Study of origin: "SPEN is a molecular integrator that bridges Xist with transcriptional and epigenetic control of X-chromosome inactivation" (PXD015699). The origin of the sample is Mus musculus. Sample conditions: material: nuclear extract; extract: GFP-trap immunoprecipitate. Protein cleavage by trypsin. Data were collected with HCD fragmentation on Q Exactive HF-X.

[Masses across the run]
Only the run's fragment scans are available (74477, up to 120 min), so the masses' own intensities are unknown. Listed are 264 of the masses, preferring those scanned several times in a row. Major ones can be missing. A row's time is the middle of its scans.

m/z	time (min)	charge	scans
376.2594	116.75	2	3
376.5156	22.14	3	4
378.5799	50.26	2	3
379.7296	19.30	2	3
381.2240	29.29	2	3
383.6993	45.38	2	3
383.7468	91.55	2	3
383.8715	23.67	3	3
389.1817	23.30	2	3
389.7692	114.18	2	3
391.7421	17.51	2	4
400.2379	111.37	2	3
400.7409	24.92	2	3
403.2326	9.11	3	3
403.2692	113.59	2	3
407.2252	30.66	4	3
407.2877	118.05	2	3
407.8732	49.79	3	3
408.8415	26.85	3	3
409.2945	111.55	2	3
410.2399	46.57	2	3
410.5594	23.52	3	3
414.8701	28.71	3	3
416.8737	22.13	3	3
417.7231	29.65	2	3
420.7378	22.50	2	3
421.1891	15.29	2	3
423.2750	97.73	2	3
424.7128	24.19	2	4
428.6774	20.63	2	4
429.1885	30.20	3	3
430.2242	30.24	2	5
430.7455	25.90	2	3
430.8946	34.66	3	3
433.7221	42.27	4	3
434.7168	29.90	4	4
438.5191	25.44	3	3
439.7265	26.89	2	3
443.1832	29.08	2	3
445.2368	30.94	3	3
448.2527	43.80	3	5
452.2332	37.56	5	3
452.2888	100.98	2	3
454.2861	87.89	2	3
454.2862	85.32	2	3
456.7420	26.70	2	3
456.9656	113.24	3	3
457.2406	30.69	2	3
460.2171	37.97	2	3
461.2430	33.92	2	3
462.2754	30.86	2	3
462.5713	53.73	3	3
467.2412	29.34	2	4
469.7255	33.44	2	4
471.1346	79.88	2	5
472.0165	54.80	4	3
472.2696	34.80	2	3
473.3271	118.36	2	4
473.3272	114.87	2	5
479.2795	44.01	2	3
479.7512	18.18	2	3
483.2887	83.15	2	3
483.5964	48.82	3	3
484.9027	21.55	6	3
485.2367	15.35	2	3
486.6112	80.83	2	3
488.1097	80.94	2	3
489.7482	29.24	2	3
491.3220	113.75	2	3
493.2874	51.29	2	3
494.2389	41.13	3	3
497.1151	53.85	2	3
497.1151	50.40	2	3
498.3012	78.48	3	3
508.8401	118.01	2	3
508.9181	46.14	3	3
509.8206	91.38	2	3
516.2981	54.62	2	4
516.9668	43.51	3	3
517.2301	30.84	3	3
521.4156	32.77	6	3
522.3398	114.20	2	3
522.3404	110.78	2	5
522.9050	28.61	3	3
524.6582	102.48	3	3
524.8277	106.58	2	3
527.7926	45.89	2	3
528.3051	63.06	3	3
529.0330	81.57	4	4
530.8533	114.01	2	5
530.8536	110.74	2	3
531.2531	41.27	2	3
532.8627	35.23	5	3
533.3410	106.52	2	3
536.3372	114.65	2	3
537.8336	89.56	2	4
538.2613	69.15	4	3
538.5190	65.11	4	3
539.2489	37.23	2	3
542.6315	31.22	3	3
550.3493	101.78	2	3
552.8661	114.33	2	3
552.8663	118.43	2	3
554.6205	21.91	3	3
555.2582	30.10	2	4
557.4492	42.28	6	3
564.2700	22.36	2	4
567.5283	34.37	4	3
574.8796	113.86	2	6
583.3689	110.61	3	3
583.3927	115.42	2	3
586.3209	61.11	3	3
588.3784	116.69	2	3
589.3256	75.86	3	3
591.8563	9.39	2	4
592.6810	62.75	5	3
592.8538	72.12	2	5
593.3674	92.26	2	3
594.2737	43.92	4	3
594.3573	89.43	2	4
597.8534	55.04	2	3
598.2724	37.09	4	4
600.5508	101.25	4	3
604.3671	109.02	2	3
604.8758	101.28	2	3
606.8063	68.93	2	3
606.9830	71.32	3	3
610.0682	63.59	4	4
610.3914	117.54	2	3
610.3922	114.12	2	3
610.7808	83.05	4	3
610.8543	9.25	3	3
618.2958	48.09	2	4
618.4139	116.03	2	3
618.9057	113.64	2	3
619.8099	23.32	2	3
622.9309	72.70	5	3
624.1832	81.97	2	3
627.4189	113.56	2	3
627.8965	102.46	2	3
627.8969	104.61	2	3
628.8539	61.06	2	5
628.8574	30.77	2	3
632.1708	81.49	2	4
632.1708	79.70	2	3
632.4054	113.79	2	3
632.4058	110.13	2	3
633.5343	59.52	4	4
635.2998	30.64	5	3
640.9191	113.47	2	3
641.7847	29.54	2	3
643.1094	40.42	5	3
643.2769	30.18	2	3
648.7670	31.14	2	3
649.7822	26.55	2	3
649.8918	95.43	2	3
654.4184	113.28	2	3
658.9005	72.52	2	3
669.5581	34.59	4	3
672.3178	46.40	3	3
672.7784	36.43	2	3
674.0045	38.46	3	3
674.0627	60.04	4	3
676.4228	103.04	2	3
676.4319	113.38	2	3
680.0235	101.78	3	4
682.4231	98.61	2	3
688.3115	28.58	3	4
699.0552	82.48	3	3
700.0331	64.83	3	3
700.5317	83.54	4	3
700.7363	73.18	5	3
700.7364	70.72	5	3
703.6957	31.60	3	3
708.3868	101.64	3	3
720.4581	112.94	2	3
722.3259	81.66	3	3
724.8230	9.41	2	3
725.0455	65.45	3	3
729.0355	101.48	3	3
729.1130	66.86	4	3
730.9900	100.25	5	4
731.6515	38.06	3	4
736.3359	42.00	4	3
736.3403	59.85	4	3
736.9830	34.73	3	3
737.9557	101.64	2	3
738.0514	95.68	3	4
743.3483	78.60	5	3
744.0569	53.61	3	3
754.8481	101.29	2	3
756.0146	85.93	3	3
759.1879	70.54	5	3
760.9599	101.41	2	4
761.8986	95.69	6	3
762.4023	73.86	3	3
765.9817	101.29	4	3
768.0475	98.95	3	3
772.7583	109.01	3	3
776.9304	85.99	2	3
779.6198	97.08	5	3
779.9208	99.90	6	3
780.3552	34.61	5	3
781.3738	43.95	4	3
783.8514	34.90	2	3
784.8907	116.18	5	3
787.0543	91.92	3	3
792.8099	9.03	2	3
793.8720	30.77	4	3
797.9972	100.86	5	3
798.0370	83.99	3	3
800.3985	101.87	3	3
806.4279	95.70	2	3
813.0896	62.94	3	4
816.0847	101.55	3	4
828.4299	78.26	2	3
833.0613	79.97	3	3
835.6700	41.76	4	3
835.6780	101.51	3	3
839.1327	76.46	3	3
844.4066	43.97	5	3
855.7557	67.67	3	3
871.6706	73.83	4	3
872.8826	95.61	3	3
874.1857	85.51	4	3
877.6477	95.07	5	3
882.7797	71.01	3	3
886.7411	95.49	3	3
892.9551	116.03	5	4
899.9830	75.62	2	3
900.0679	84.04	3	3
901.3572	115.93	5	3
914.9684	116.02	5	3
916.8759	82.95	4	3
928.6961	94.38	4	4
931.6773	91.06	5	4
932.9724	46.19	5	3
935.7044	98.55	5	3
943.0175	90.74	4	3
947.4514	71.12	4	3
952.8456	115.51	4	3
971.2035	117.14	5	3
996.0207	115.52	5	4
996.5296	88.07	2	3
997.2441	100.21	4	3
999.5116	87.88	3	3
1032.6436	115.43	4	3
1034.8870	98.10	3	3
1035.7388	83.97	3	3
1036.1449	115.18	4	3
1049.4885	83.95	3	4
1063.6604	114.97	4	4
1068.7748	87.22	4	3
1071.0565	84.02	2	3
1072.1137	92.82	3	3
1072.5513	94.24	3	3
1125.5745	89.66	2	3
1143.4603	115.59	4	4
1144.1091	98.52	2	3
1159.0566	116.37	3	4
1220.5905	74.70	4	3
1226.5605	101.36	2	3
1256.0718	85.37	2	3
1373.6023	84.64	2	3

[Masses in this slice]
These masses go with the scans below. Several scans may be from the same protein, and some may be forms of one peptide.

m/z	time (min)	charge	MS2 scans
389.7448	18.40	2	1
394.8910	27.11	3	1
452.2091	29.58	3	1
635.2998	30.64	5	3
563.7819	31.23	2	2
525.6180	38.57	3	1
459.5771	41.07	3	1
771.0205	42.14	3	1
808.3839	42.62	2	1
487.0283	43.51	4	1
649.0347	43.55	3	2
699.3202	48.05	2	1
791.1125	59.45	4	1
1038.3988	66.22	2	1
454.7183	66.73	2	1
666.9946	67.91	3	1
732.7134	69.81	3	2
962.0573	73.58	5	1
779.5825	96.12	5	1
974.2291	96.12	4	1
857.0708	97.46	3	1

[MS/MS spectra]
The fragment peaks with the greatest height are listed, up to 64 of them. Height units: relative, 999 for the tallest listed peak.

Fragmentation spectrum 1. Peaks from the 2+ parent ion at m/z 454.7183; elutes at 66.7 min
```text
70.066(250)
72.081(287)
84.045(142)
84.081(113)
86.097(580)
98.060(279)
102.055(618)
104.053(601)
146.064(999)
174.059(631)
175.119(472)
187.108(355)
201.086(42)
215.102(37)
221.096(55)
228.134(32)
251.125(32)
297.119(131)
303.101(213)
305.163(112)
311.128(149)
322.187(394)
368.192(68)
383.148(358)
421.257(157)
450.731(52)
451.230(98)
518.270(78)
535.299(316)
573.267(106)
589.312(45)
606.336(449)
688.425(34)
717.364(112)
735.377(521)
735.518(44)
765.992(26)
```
Ion assignments: {"175.12": "y1+", "322.19": "y2+", "421.26": "y3+", "535.30": "y4+", "606.34": "y5+", "735.38": "y6+", "368.19": "y6++", "174.06": "b1+", "303.10": "b2+", "305.16": "y2-NH3+", "518.27": "y4-NH3+", "589.31": "y5-NH3+", "717.36": "y6-H2O+", "146.06": "a1+", "201.09": "internal EA", "72.08": "Imm-V", "84.05": "Imm-E-H2O", "102.06": "Imm-E", "104.05": "Imm-M"}
Suggested sequence: (+42.01)-MEANVFR, 99%

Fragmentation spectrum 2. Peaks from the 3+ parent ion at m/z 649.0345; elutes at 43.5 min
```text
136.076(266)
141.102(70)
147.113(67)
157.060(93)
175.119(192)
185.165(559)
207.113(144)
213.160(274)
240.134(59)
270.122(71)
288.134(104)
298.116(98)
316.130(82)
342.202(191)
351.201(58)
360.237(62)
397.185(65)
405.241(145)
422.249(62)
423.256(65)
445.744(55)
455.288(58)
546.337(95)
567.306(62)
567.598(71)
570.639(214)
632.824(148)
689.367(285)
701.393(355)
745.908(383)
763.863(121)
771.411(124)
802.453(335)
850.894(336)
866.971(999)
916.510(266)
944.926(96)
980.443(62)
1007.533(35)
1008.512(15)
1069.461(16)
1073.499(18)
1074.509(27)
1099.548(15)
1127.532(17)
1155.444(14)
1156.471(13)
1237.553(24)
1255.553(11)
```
Ion assignments: {"175.12": "y1+", "445.74": "y7++", "567.31": "y9++", "632.82": "y10++", "689.37": "y11++", "745.91": "y12++", "802.45": "y13++", "866.97": "y14++", "916.51": "y15++", "213.16": "b2+", "342.20": "b3+", "455.29": "b4+", "185.17": "a2+"}
Suggested sequence: IVEILLMKDRETNKSR, 99%

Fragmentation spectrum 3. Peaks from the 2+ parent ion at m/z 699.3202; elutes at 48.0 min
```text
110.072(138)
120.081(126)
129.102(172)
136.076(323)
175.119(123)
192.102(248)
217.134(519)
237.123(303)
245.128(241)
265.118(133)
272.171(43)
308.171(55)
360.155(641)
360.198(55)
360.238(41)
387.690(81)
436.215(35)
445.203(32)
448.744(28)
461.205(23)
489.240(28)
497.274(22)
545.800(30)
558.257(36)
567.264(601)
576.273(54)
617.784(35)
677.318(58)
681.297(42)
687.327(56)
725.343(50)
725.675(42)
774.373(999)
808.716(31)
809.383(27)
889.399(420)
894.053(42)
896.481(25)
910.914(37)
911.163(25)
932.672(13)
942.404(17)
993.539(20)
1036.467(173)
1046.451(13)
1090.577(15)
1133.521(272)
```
Ion assignments: {"175.12": "y1+", "360.20": "y3+", "489.24": "y4+", "576.27": "y5+", "677.32": "y6+", "774.37": "y7+", "387.69": "y7++", "889.40": "y8+", "445.20": "y8++", "1036.47": "y9+", "1133.52": "y10+", "567.26": "y10++", "617.78": "y11++", "265.12": "b2+", "558.26": "y5-H2O+", "237.12": "a2+", "217.13": "internal PF-CO", "245.13": "internal PF", "360.16": "internal PFD", "461.21": "internal TPFD", "120.08": "Imm-F", "136.08": "Imm-Y"}
Suggested sequence: YTPFDPTSEGQR, 99%

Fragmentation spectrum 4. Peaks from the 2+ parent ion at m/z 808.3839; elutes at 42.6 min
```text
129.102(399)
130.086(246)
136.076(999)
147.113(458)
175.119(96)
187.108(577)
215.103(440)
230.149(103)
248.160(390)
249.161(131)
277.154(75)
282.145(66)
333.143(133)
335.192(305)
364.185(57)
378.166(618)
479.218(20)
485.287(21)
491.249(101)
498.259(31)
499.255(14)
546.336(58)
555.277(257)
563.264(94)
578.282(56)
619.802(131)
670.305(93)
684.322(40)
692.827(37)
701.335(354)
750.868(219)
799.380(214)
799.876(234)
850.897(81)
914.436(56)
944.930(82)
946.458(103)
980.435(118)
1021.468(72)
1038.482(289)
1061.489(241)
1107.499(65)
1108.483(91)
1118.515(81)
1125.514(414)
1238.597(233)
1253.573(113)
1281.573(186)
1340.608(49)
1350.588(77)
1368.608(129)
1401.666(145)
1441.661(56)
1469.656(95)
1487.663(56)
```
Ion assignments: {"147.11": "y1+", "248.16": "y2+", "335.19": "y3+", "498.26": "y4+", "555.28": "y5+", "670.31": "y6+", "1038.48": "y9+", "1125.51": "y10+", "563.26": "y10++", "1238.60": "y11+", "619.80": "y11++", "1401.67": "y12+", "701.34": "y12++", "750.87": "y13++", "215.10": "b2+", "378.17": "b3+", "491.25": "b4+", "578.28": "b5+", "946.46": "b8+", "1061.49": "b9+", "1118.52": "b10+", "1281.57": "b11+", "1368.61": "b12+", "1469.66": "b13+", "129.10": "y1-H2O+", "130.09": "y1-NH3+", "230.15": "y2-H2O+", "1021.47": "y9-NH3+", "1107.50": "y10-H2O+", "1108.48": "y10-NH3+", "692.83": "y12-NH3++", "1350.59": "b12-H2O+", "187.11": "a2+", "1253.57": "a11+", "1340.61": "a12+", "1441.66": "a13+", "799.38": "prec-H2O++", "799.88": "prec-NH3++", "249.16": "internal YL-CO", "277.15": "internal YL", "364.19": "internal YLS", "136.08": "Imm-Y"}
Suggested sequence: DVYLSPRDDGYSTK, 99%

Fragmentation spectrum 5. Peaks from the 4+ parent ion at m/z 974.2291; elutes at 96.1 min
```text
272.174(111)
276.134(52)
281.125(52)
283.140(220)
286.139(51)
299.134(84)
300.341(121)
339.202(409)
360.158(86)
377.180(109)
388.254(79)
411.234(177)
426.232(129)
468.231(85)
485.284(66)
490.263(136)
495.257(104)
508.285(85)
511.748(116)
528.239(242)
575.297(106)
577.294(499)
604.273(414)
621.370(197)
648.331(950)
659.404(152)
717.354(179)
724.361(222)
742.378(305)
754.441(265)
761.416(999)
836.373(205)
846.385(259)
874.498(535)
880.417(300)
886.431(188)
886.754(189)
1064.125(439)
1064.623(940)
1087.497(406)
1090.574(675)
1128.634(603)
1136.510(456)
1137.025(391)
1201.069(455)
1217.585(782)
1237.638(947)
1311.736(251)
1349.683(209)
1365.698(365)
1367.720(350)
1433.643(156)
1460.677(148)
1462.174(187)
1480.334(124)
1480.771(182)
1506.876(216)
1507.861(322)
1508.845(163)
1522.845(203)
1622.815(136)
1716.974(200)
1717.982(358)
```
Ion assignments: {"377.18": "y3+", "490.26": "y4+", "577.29": "y5+", "648.33": "y6+", "761.42": "y7+", "874.50": "y8+", "1090.57": "y10+", "1237.64": "y11+", "1365.70": "y12+", "1622.82": "y14+", "360.16": "b3+", "1433.64": "b12+", "836.37": "b14++", "886.43": "b23+++"}
Suggested sequence: MLDSTQDQTRQETHSLTEAVEKQFDTLLASLDSR, 90%

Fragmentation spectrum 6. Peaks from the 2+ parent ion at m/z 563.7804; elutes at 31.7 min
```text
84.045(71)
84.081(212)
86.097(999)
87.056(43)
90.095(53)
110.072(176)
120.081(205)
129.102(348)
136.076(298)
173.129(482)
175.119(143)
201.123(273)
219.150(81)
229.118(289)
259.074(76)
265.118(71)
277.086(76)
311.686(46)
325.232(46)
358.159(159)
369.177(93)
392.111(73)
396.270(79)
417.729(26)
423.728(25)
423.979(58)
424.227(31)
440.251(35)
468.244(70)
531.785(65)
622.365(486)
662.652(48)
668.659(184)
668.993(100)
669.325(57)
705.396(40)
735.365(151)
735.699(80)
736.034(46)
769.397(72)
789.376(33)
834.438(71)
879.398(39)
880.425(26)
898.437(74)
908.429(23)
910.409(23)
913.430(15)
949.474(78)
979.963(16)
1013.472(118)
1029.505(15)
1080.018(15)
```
Ion assignments: {"325.23": "y3+", "396.27": "y4+", "622.37": "y6+", "311.69": "y6++", "769.40": "y7+", "898.44": "y8+", "1013.47": "y9+", "229.12": "b2+", "358.16": "b3+", "880.43": "y8-H2O+", "949.47": "y9-CH4SO+", "201.12": "a2+", "531.79": "prec-CH4SO++", "259.07": "internal EM(+15.99)-H2O", "277.09": "internal EM(+15.99)", "369.18": "internal PEAA", "392.11": "internal DEM(+15.99)", "468.24": "internal PEAAV", "84.05": "Imm-E-H2O", "86.10": "Imm-L/I"}
Suggested sequence: IDEM(+15.99)PEAAVK(+8.01), 99%

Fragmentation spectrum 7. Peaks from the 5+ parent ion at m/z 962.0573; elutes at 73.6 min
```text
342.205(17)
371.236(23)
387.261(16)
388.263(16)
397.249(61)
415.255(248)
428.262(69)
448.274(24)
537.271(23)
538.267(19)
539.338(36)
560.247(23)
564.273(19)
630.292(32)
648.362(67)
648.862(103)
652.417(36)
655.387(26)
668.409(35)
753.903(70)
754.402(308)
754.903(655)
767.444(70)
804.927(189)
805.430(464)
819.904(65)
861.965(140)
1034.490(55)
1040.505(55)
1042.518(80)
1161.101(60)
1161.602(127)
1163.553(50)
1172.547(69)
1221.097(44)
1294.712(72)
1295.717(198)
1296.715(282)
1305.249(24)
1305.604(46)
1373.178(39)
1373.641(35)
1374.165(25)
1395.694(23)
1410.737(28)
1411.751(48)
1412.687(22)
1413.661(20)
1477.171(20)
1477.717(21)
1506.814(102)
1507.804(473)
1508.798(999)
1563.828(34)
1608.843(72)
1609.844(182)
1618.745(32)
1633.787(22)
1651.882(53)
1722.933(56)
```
Ion assignments: no ion series assigned
Suggested sequence: no reliable match

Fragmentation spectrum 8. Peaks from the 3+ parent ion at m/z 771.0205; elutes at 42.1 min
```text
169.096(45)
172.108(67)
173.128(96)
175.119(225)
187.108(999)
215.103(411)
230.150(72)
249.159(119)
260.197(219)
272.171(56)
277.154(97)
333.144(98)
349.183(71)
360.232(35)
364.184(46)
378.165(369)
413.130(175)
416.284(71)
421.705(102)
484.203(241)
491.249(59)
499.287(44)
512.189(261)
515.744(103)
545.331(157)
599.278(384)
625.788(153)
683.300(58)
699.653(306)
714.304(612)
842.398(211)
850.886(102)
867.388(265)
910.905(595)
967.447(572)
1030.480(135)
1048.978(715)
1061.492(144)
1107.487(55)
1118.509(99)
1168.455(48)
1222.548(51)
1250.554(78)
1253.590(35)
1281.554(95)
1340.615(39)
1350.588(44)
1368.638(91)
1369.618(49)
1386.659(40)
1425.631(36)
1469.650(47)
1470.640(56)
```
Against scan 4, this peptide measures about 695.29 Da heavier. Shared peaks include that scan's b2+, b3+, b4+, b9+, b10+ and b13+. Moved by the same mass, divided by the ion's charge: scan 4's y1+ to 842.40 (y7+ here), y3+ to 1030.48 (y9+ here), y5+ to 1250.55 (y11+ here), y10++ to 910.91 (y16++ here), y11++ to 967.45 (y17++ here).
Ion assignments: {"175.12": "y1+", "349.18": "y3+", "599.28": "y5+", "714.30": "y6+", "842.40": "y7+", "421.71": "y7++", "1030.48": "y9+", "515.74": "y9++", "1250.55": "y11+", "625.79": "y11++", "683.30": "y12++", "867.39": "y15++", "910.91": "y16++", "967.45": "y17++", "1048.98": "y18++", "699.65": "y18+++", "215.10": "b2+", "378.17": "b3+", "491.25": "b4+", "1061.49": "b9+", "1118.51": "b10+", "1469.65": "b13+", "1350.59": "b12-H2O+", "187.11": "a2+", "230.15": "internal TK", "249.16": "internal YL-CO", "277.15": "internal YL", "364.18": "internal YLS"}
Suggested sequence: DVYLSPRDDGYSTKDSYSSR, 99%

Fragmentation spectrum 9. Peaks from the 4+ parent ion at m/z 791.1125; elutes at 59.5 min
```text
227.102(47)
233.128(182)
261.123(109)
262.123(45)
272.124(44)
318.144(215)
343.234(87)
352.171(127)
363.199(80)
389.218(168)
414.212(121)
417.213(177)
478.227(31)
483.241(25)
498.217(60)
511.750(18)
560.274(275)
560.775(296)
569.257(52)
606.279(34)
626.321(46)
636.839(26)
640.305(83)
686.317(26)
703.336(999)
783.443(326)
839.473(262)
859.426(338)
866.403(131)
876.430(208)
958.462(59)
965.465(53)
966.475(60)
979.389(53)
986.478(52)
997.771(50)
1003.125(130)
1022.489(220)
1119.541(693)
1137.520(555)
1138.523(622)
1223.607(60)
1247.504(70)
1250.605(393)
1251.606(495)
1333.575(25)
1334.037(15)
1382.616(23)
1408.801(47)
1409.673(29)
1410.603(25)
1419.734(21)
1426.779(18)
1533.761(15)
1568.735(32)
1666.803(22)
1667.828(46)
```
Ion assignments: {"343.23": "y3+", "636.84": "y12++", "1419.73": "y13+", "1533.76": "y14+", "876.43": "y16++", "986.48": "y18++", "1003.13": "y28+++", "1247.50": "b13+"}
Suggested sequence: GPPSRGGYMDDGGYSMNFNMSSSRGPLPVK, 90%
Probably mixed in: IYHPEPEVGDIPYGVPQDSTR (3+), giving y3+ 363.20, b3+ 414.21, y4+ 478.23, y5+ 606.28, b5+ 640.31, y6+ 703.34, y8+ 859.43, b7+ 866.40, b8+ 965.47, b9+ 1022.49, y10+ 1119.54, b10+ 1137.52, b11+ 1250.61, b15+ 1666.80

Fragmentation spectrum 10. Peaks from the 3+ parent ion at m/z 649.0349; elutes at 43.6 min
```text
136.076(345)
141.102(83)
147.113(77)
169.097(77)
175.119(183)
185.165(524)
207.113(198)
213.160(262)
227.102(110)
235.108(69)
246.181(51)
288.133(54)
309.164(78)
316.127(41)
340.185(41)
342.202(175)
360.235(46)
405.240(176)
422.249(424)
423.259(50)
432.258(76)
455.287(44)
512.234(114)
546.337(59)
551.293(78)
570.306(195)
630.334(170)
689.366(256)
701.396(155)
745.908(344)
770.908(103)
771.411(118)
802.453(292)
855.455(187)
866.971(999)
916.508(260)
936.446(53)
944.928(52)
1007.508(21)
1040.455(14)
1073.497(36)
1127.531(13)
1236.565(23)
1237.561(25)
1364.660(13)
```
Same precursor as scan 2 and at about the same time. Recurring here: scan 2's b3+, b4+, y1+, y11++, y12++, y13++, y14++ and y15++.
Ion assignments: {"175.12": "y1+", "689.37": "y11++", "745.91": "y12++", "802.45": "y13++", "866.97": "y14++", "916.51": "y15++", "213.16": "b2+", "342.20": "b3+", "455.29": "b4+", "185.17": "a2+"}
Suggested sequence: IVEILLMKDRETNKSR, 90%

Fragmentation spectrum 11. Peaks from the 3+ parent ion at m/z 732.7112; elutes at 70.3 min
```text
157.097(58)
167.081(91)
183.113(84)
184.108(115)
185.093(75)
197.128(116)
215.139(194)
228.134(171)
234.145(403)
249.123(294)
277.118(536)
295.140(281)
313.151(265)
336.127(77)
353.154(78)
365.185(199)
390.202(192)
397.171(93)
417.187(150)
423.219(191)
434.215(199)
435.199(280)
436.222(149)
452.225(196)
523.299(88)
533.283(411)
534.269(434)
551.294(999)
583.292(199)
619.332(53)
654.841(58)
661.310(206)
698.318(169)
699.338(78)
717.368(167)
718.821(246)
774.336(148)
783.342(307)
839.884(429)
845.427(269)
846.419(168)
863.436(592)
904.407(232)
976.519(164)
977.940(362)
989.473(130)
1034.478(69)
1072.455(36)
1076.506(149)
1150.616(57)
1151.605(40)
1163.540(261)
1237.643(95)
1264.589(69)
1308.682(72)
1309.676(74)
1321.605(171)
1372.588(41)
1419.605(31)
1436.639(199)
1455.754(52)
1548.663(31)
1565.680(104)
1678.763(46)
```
Ion assignments: {"1150.62": "y10+", "1237.64": "y11+", "619.33": "y11++", "1308.68": "y12+", "654.84": "y12++", "1455.75": "y13+", "228.13": "b2+", "397.17": "b4-NH3+", "1309.68": "y12+ 13C"}
Suggested sequence: LNEGVVEFASYGDLKNAIEK, 90%
Probably mixed in: QHSVVPSQIFELEDGTSSYKDFAMSK (4+), giving y2+ 234.15, y3+ 365.19, y4+ 436.22, b4+ 452.23, b5+ 551.29, y5+ 583.29, y6+ 698.32, b8+ 863.44, b9+ 976.52, y8+ 989.47, y9+ 1076.51, y10+ 1163.54, y11+ 1264.59, y12+ 1321.61, y13+ 1436.64, y14+ 1565.68, y15+ 1678.76

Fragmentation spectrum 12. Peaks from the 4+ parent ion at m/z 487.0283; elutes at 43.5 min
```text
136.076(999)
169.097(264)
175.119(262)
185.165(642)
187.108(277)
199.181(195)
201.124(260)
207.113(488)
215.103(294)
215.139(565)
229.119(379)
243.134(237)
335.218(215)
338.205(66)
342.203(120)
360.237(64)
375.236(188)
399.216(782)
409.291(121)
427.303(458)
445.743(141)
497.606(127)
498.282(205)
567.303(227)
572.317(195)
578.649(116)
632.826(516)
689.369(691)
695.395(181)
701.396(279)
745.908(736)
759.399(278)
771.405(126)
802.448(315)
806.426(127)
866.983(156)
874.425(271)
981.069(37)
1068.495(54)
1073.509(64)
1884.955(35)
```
The same neutral mass as scan 10, at another charge and at about the same time. Recurring here: that scan's b3+, y1+, y11++, y12++, y13++ and y14++.
Ion assignments: {"175.12": "y1+", "445.74": "y7++", "567.30": "y9++", "632.83": "y10++", "689.37": "y11++", "745.91": "y12++", "497.61": "y12+++", "802.45": "y13++", "866.98": "y14++", "342.20": "b3+", "185.17": "a2+"}
Suggested sequence: IVEILLMKDRETNKSR, 99%

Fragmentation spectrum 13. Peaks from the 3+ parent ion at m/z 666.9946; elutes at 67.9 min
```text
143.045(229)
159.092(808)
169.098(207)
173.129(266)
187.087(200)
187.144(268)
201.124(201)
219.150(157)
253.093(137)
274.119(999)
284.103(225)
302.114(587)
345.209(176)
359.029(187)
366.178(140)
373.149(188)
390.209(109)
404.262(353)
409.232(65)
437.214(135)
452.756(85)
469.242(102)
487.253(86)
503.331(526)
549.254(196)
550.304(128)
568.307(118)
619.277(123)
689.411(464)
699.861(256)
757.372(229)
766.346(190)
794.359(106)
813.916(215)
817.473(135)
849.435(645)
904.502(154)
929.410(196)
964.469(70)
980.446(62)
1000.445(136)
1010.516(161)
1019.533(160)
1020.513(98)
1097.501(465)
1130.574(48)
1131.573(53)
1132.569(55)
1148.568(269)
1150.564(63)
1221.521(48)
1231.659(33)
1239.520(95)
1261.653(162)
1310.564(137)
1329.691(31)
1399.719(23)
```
Ion assignments: {"404.26": "y3+", "503.33": "y4+", "689.41": "y5+", "345.21": "y5++", "817.47": "y7+", "409.23": "y7++", "904.50": "y8+", "452.76": "y8++", "1019.53": "y9+", "1148.57": "y10+", "1261.65": "y11+", "699.86": "y12++", "757.37": "y13++", "813.92": "y14++", "849.44": "y15++", "302.11": "b2+", "373.15": "b3+", "980.45": "b8+", "1239.52": "b11+", "1310.56": "b12+", "284.10": "b2-H2O+", "1221.52": "b11-H2O+", "274.12": "a2+", "173.13": "internal VT-CO", "201.12": "internal VT", "253.09": "internal DH", "366.18": "internal LDH", "437.21": "internal ALDH", "159.09": "Imm-W"}
Suggested sequence: DWALDHLEDSGAWVTRK, 99%

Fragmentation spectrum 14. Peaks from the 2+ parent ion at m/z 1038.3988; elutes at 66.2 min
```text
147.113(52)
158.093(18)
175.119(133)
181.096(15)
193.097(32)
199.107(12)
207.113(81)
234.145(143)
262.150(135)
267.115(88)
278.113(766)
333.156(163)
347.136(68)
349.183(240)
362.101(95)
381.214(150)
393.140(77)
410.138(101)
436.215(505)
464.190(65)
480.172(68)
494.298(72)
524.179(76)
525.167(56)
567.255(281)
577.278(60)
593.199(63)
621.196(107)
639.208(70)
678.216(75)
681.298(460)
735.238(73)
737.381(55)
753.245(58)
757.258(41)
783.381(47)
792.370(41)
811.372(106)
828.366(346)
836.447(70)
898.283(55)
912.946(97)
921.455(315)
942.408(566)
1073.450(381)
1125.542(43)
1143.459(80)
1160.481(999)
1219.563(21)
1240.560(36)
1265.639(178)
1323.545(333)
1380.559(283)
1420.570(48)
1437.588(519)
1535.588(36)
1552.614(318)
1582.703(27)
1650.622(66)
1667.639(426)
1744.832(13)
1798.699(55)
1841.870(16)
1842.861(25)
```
Ion assignments: {"175.12": "y1+", "262.15": "y2+", "349.18": "y3+", "436.22": "y4+", "567.26": "y5+", "681.30": "y6+", "828.37": "y7+", "942.41": "y8+", "1073.45": "y9+", "1160.48": "y10+", "1323.55": "y11+", "1380.56": "y12+", "1437.59": "y13+", "1552.61": "y14+", "1667.64": "y15+", "278.11": "b3+", "524.18": "b5+", "639.21": "b6+", "753.25": "b8+", "158.09": "y1-NH3+", "1143.46": "y10-NH3+", "1420.57": "y13-NH3+", "1535.59": "y14-NH3+", "1650.62": "y15-NH3+", "621.20": "b6-H2O+", "678.22": "b7-H2O+", "735.24": "b8-H2O+", "362.10": "internal MDD", "393.14": "internal DGGY", "410.14": "internal YMD", "525.17": "internal YMDD"}
Suggested sequence: GGYMDDGGYSMNFNMSSSR, 99%
Probably mixed in: AYPDNHLSQVDVNELFSK (2+), giving y1+ 147.11, y2+ 234.15, y3+ 381.21, y4+ 494.30, y6+ 737.38, b7+ 811.37, y7+ 836.45, b11+ 1240.56, y11+ 1265.64, b14+ 1582.70, b16+ 1842.86

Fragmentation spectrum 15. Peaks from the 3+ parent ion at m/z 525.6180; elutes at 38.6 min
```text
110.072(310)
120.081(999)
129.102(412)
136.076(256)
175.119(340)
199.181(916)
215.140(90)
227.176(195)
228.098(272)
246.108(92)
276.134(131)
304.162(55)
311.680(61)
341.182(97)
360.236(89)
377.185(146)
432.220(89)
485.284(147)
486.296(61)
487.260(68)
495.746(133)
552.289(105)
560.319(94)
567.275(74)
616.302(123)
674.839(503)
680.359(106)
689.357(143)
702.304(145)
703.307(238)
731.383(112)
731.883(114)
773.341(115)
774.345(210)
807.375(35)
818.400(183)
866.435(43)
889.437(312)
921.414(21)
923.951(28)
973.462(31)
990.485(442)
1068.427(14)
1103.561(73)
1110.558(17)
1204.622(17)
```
Ion assignments: {"175.12": "y1+", "304.16": "y2+", "432.22": "y3+", "560.32": "y4+", "689.36": "y5+", "818.40": "y6+", "889.44": "y7+", "990.49": "y8+", "495.75": "y8++", "1103.56": "y9+", "552.29": "y9++", "1204.62": "y10+", "674.84": "y12++", "731.38": "y13++", "227.18": "b2+", "973.46": "y8-NH3+", "199.18": "a2+", "215.14": "internal TL", "228.10": "internal GST-H2O", "246.11": "internal GST", "731.88": "y13++ 13C"}
Suggested sequence: LLGSTLTAEEKQER, 99%

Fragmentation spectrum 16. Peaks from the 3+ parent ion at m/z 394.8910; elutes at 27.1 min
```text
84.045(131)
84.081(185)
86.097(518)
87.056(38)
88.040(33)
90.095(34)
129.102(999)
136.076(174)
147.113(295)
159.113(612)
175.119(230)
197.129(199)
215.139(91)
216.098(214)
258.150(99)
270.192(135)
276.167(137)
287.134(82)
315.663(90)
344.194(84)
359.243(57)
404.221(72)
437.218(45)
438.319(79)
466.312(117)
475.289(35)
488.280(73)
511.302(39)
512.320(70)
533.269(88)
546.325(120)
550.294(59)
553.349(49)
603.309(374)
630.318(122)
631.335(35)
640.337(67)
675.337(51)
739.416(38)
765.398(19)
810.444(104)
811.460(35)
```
Ion assignments: {"175.12": "y1+", "276.17": "y2+", "404.22": "y3+", "533.27": "y4+", "630.32": "y5+", "315.66": "y5++", "270.19": "b2+", "466.31": "b4+", "553.35": "b5+", "438.32": "a4+", "84.05": "Imm-E-H2O", "86.10": "Imm-L/I"}
Suggested sequence: RIPVSPEQTR, 99%

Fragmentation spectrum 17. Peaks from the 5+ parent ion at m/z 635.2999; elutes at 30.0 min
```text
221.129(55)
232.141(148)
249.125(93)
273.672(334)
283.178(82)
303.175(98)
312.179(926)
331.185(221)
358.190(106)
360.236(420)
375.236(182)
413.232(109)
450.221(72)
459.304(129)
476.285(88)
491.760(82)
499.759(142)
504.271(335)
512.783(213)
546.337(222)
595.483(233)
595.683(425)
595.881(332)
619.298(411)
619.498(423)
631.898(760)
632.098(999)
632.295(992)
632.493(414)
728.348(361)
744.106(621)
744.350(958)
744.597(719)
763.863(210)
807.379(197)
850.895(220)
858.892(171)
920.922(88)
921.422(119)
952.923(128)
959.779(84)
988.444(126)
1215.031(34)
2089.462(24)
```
Ion assignments: no ion series assigned
Suggested sequence: unidentified

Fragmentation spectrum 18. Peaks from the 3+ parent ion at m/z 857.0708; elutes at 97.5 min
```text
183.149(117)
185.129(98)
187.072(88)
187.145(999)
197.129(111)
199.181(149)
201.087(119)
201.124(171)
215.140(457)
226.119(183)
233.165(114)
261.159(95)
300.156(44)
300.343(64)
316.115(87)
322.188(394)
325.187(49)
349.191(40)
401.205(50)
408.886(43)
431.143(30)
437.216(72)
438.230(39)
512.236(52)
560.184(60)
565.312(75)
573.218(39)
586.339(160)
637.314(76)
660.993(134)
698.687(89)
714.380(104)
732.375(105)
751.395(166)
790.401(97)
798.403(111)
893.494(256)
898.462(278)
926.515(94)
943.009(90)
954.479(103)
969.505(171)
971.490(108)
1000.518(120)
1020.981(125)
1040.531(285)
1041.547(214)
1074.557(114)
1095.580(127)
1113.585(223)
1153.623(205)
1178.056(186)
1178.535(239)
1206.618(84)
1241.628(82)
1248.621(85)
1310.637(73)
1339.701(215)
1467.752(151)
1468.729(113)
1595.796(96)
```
Ion assignments: {"322.19": "y2+", "437.22": "y3+", "565.31": "y4+", "751.40": "y5+", "898.46": "y6+", "969.51": "y7+", "1040.53": "y8+", "1153.62": "y9+", "1339.70": "y10+", "1467.75": "y12+", "1595.80": "y13+", "798.40": "y13++", "1178.06": "y20++", "215.14": "b2+", "401.21": "b4+", "197.13": "b2-H2O+", "512.24": "b5-H2O+", "187.15": "a2+", "185.13": "internal LA", "187.07": "internal AD", "201.09": "internal EA", "300.16": "internal LAD", "316.12": "internal ADE", "431.14": "internal ADED"}
Suggested sequence: TLADEDEAEQGAWLAAFWKDFR, 99%

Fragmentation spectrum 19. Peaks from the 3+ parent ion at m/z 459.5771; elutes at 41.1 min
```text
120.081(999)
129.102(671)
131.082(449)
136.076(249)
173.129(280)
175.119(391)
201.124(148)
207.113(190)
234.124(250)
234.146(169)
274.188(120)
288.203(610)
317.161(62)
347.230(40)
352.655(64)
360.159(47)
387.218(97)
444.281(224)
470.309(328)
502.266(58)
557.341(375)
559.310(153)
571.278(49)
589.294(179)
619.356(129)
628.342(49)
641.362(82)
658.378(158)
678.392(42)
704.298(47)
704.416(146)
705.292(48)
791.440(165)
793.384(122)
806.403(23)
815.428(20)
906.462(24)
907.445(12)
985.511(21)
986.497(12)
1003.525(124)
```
Ion assignments: {"175.12": "y1+", "288.20": "y2+", "589.29": "y5+", "793.38": "y7+", "906.46": "y8+", "1003.53": "y9+", "502.27": "y9++", "641.36": "b7+", "571.28": "y5-H2O+", "985.51": "y9-H2O+", "986.50": "y9-NH3+", "131.08": "a2+", "120.08": "Imm-F"}
Suggested sequence: SASKPIGFEGDLR, 99%

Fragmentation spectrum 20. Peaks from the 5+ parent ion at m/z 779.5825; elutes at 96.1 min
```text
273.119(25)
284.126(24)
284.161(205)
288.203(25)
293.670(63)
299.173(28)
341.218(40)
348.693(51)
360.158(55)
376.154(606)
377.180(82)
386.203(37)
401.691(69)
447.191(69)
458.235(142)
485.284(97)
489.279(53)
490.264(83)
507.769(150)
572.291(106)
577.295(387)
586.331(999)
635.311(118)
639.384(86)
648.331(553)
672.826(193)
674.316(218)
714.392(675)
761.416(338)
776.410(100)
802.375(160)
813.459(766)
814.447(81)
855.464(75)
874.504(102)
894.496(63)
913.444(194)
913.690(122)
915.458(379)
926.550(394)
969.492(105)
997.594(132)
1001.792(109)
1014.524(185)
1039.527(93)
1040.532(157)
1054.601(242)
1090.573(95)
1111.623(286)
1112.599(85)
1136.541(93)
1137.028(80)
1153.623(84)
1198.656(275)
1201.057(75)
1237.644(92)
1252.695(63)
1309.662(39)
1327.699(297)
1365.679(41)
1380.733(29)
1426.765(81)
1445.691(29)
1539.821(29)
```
The same neutral mass as scan 5, at another charge and at about the same time. The peaks in common include scan 5's y3+, y4+, y5+, y6+, y7+, y8+, y10+ and y11+.
Ion assignments: {"377.18": "y3+", "490.26": "y4+", "577.30": "y5+", "648.33": "y6+", "761.42": "y7+", "874.50": "y8+", "1090.57": "y10+", "1237.64": "y11+", "360.16": "b3+", "447.19": "b4+", "1136.54": "b20++", "1201.06": "b21++"}
Suggested sequence: MLDSTQDQTRQETHSLTEAVEKQFDTLLASLDSR, 90%

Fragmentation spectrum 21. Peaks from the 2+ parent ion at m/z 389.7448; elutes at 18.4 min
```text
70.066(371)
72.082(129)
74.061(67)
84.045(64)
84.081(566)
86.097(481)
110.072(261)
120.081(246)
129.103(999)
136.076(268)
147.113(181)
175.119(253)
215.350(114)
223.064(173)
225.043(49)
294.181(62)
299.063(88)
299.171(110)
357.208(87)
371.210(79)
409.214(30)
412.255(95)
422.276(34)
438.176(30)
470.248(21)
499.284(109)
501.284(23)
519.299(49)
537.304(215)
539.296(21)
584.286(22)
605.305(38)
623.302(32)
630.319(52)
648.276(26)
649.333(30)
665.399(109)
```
Ion assignments: no ion series assigned
Suggested sequence: unassigned

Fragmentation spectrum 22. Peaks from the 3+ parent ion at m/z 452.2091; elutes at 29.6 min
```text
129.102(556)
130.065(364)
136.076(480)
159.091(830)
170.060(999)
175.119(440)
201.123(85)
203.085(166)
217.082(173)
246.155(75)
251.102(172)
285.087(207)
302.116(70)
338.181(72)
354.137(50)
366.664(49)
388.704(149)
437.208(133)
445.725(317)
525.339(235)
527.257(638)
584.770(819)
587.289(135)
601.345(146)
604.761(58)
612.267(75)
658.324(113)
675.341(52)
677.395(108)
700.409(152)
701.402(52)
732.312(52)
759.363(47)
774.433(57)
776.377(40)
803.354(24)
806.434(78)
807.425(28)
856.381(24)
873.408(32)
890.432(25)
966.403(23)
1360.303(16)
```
Ion assignments: {"175.12": "y1+", "338.18": "y6++", "388.70": "y7++", "445.73": "y8++", "527.26": "y9++", "584.77": "y10++", "302.12": "b2+", "587.29": "y5-NH3+", "658.32": "y6-NH3+", "437.21": "y8-NH3++", "136.08": "Imm-Y", "159.09": "Imm-W"}
Suggested sequence: WDYNTASGRER, 99%

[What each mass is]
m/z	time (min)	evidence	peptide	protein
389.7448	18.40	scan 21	unknown	-
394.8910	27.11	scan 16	RIPVSPEQTR	Actr8
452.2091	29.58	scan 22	WDYNTASGRER	LOC72520 protein (Q811J2)
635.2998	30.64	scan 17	unknown	-
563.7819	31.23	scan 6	IDEM(+15.99)PEAAVK(+8.01)	Hdgf
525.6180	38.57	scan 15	LLGSTLTAEEKQER	Actr5
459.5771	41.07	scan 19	SASKPIGFEGDLR	Actr8
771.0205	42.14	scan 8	DVYLSPRDDGYSTKDSYSSR	Rbmxl1 (or a close relative)
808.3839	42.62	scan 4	DVYLSPRDDGYSTK	Rbmxl1 (or a close relative)
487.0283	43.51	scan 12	IVEILLMKDRETNKSR	Rbmxl1
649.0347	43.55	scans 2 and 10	IVEILLMKDRETNKSR	Rbmxl1
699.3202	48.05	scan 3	YTPFDPTSEGQR	LOC72520 protein (Q811J2)
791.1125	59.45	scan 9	GPPSRGGYMDDGGYSMNFNMSSSRGPLPVK	Rbmxl1
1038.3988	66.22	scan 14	GGYMDDGGYSMNFNMSSSR	Rbmxl1
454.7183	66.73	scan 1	(+42.01)-MEANVFR	Actr5
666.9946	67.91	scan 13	DWALDHLEDSGAWVTRK	Actr5
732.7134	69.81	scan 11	LNEGVVEFASYGDLKNAIEK	Srsf5
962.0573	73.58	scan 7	unknown	-
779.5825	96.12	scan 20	MLDSTQDQTRQETHSLTEAVEKQFDTLLASLDSR	Rnf17
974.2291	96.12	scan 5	MLDSTQDQTRQETHSLTEAVEKQFDTLLASLDSR	Rnf17
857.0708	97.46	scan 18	TLADEDEAEQGAWLAAFWKDFR	Nat10

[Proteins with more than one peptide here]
- Scans 1, 13 and 15: 3 peptides of Actin-related protein 5 (Actr5, Q80US4). These scans cover residues 1-7, 284-297 and 540-556 of its 605 residues.
- Scans 2, 4, 8, 9, 10, 12 and 14: 5 peptides of RNA binding motif protein, X-linked-like-1 (Rbmxl1, Q91VM5). These scans cover residues 34-49, 118-147 and 201-220 of its 388 residues. 2 of the peptides could also come from a close relative.
- Scans 3 and 22: 2 peptides of LOC72520 protein (LOC72520, Q811J2). These scans cover residues 367-377 and 427-438 of its 496 residues.
- Scans 16 and 19: 2 peptides of Actin-related protein 8 (Actr8, Q8R2S9). These scans cover residues 128-137 and 444-456 of its 624 residues.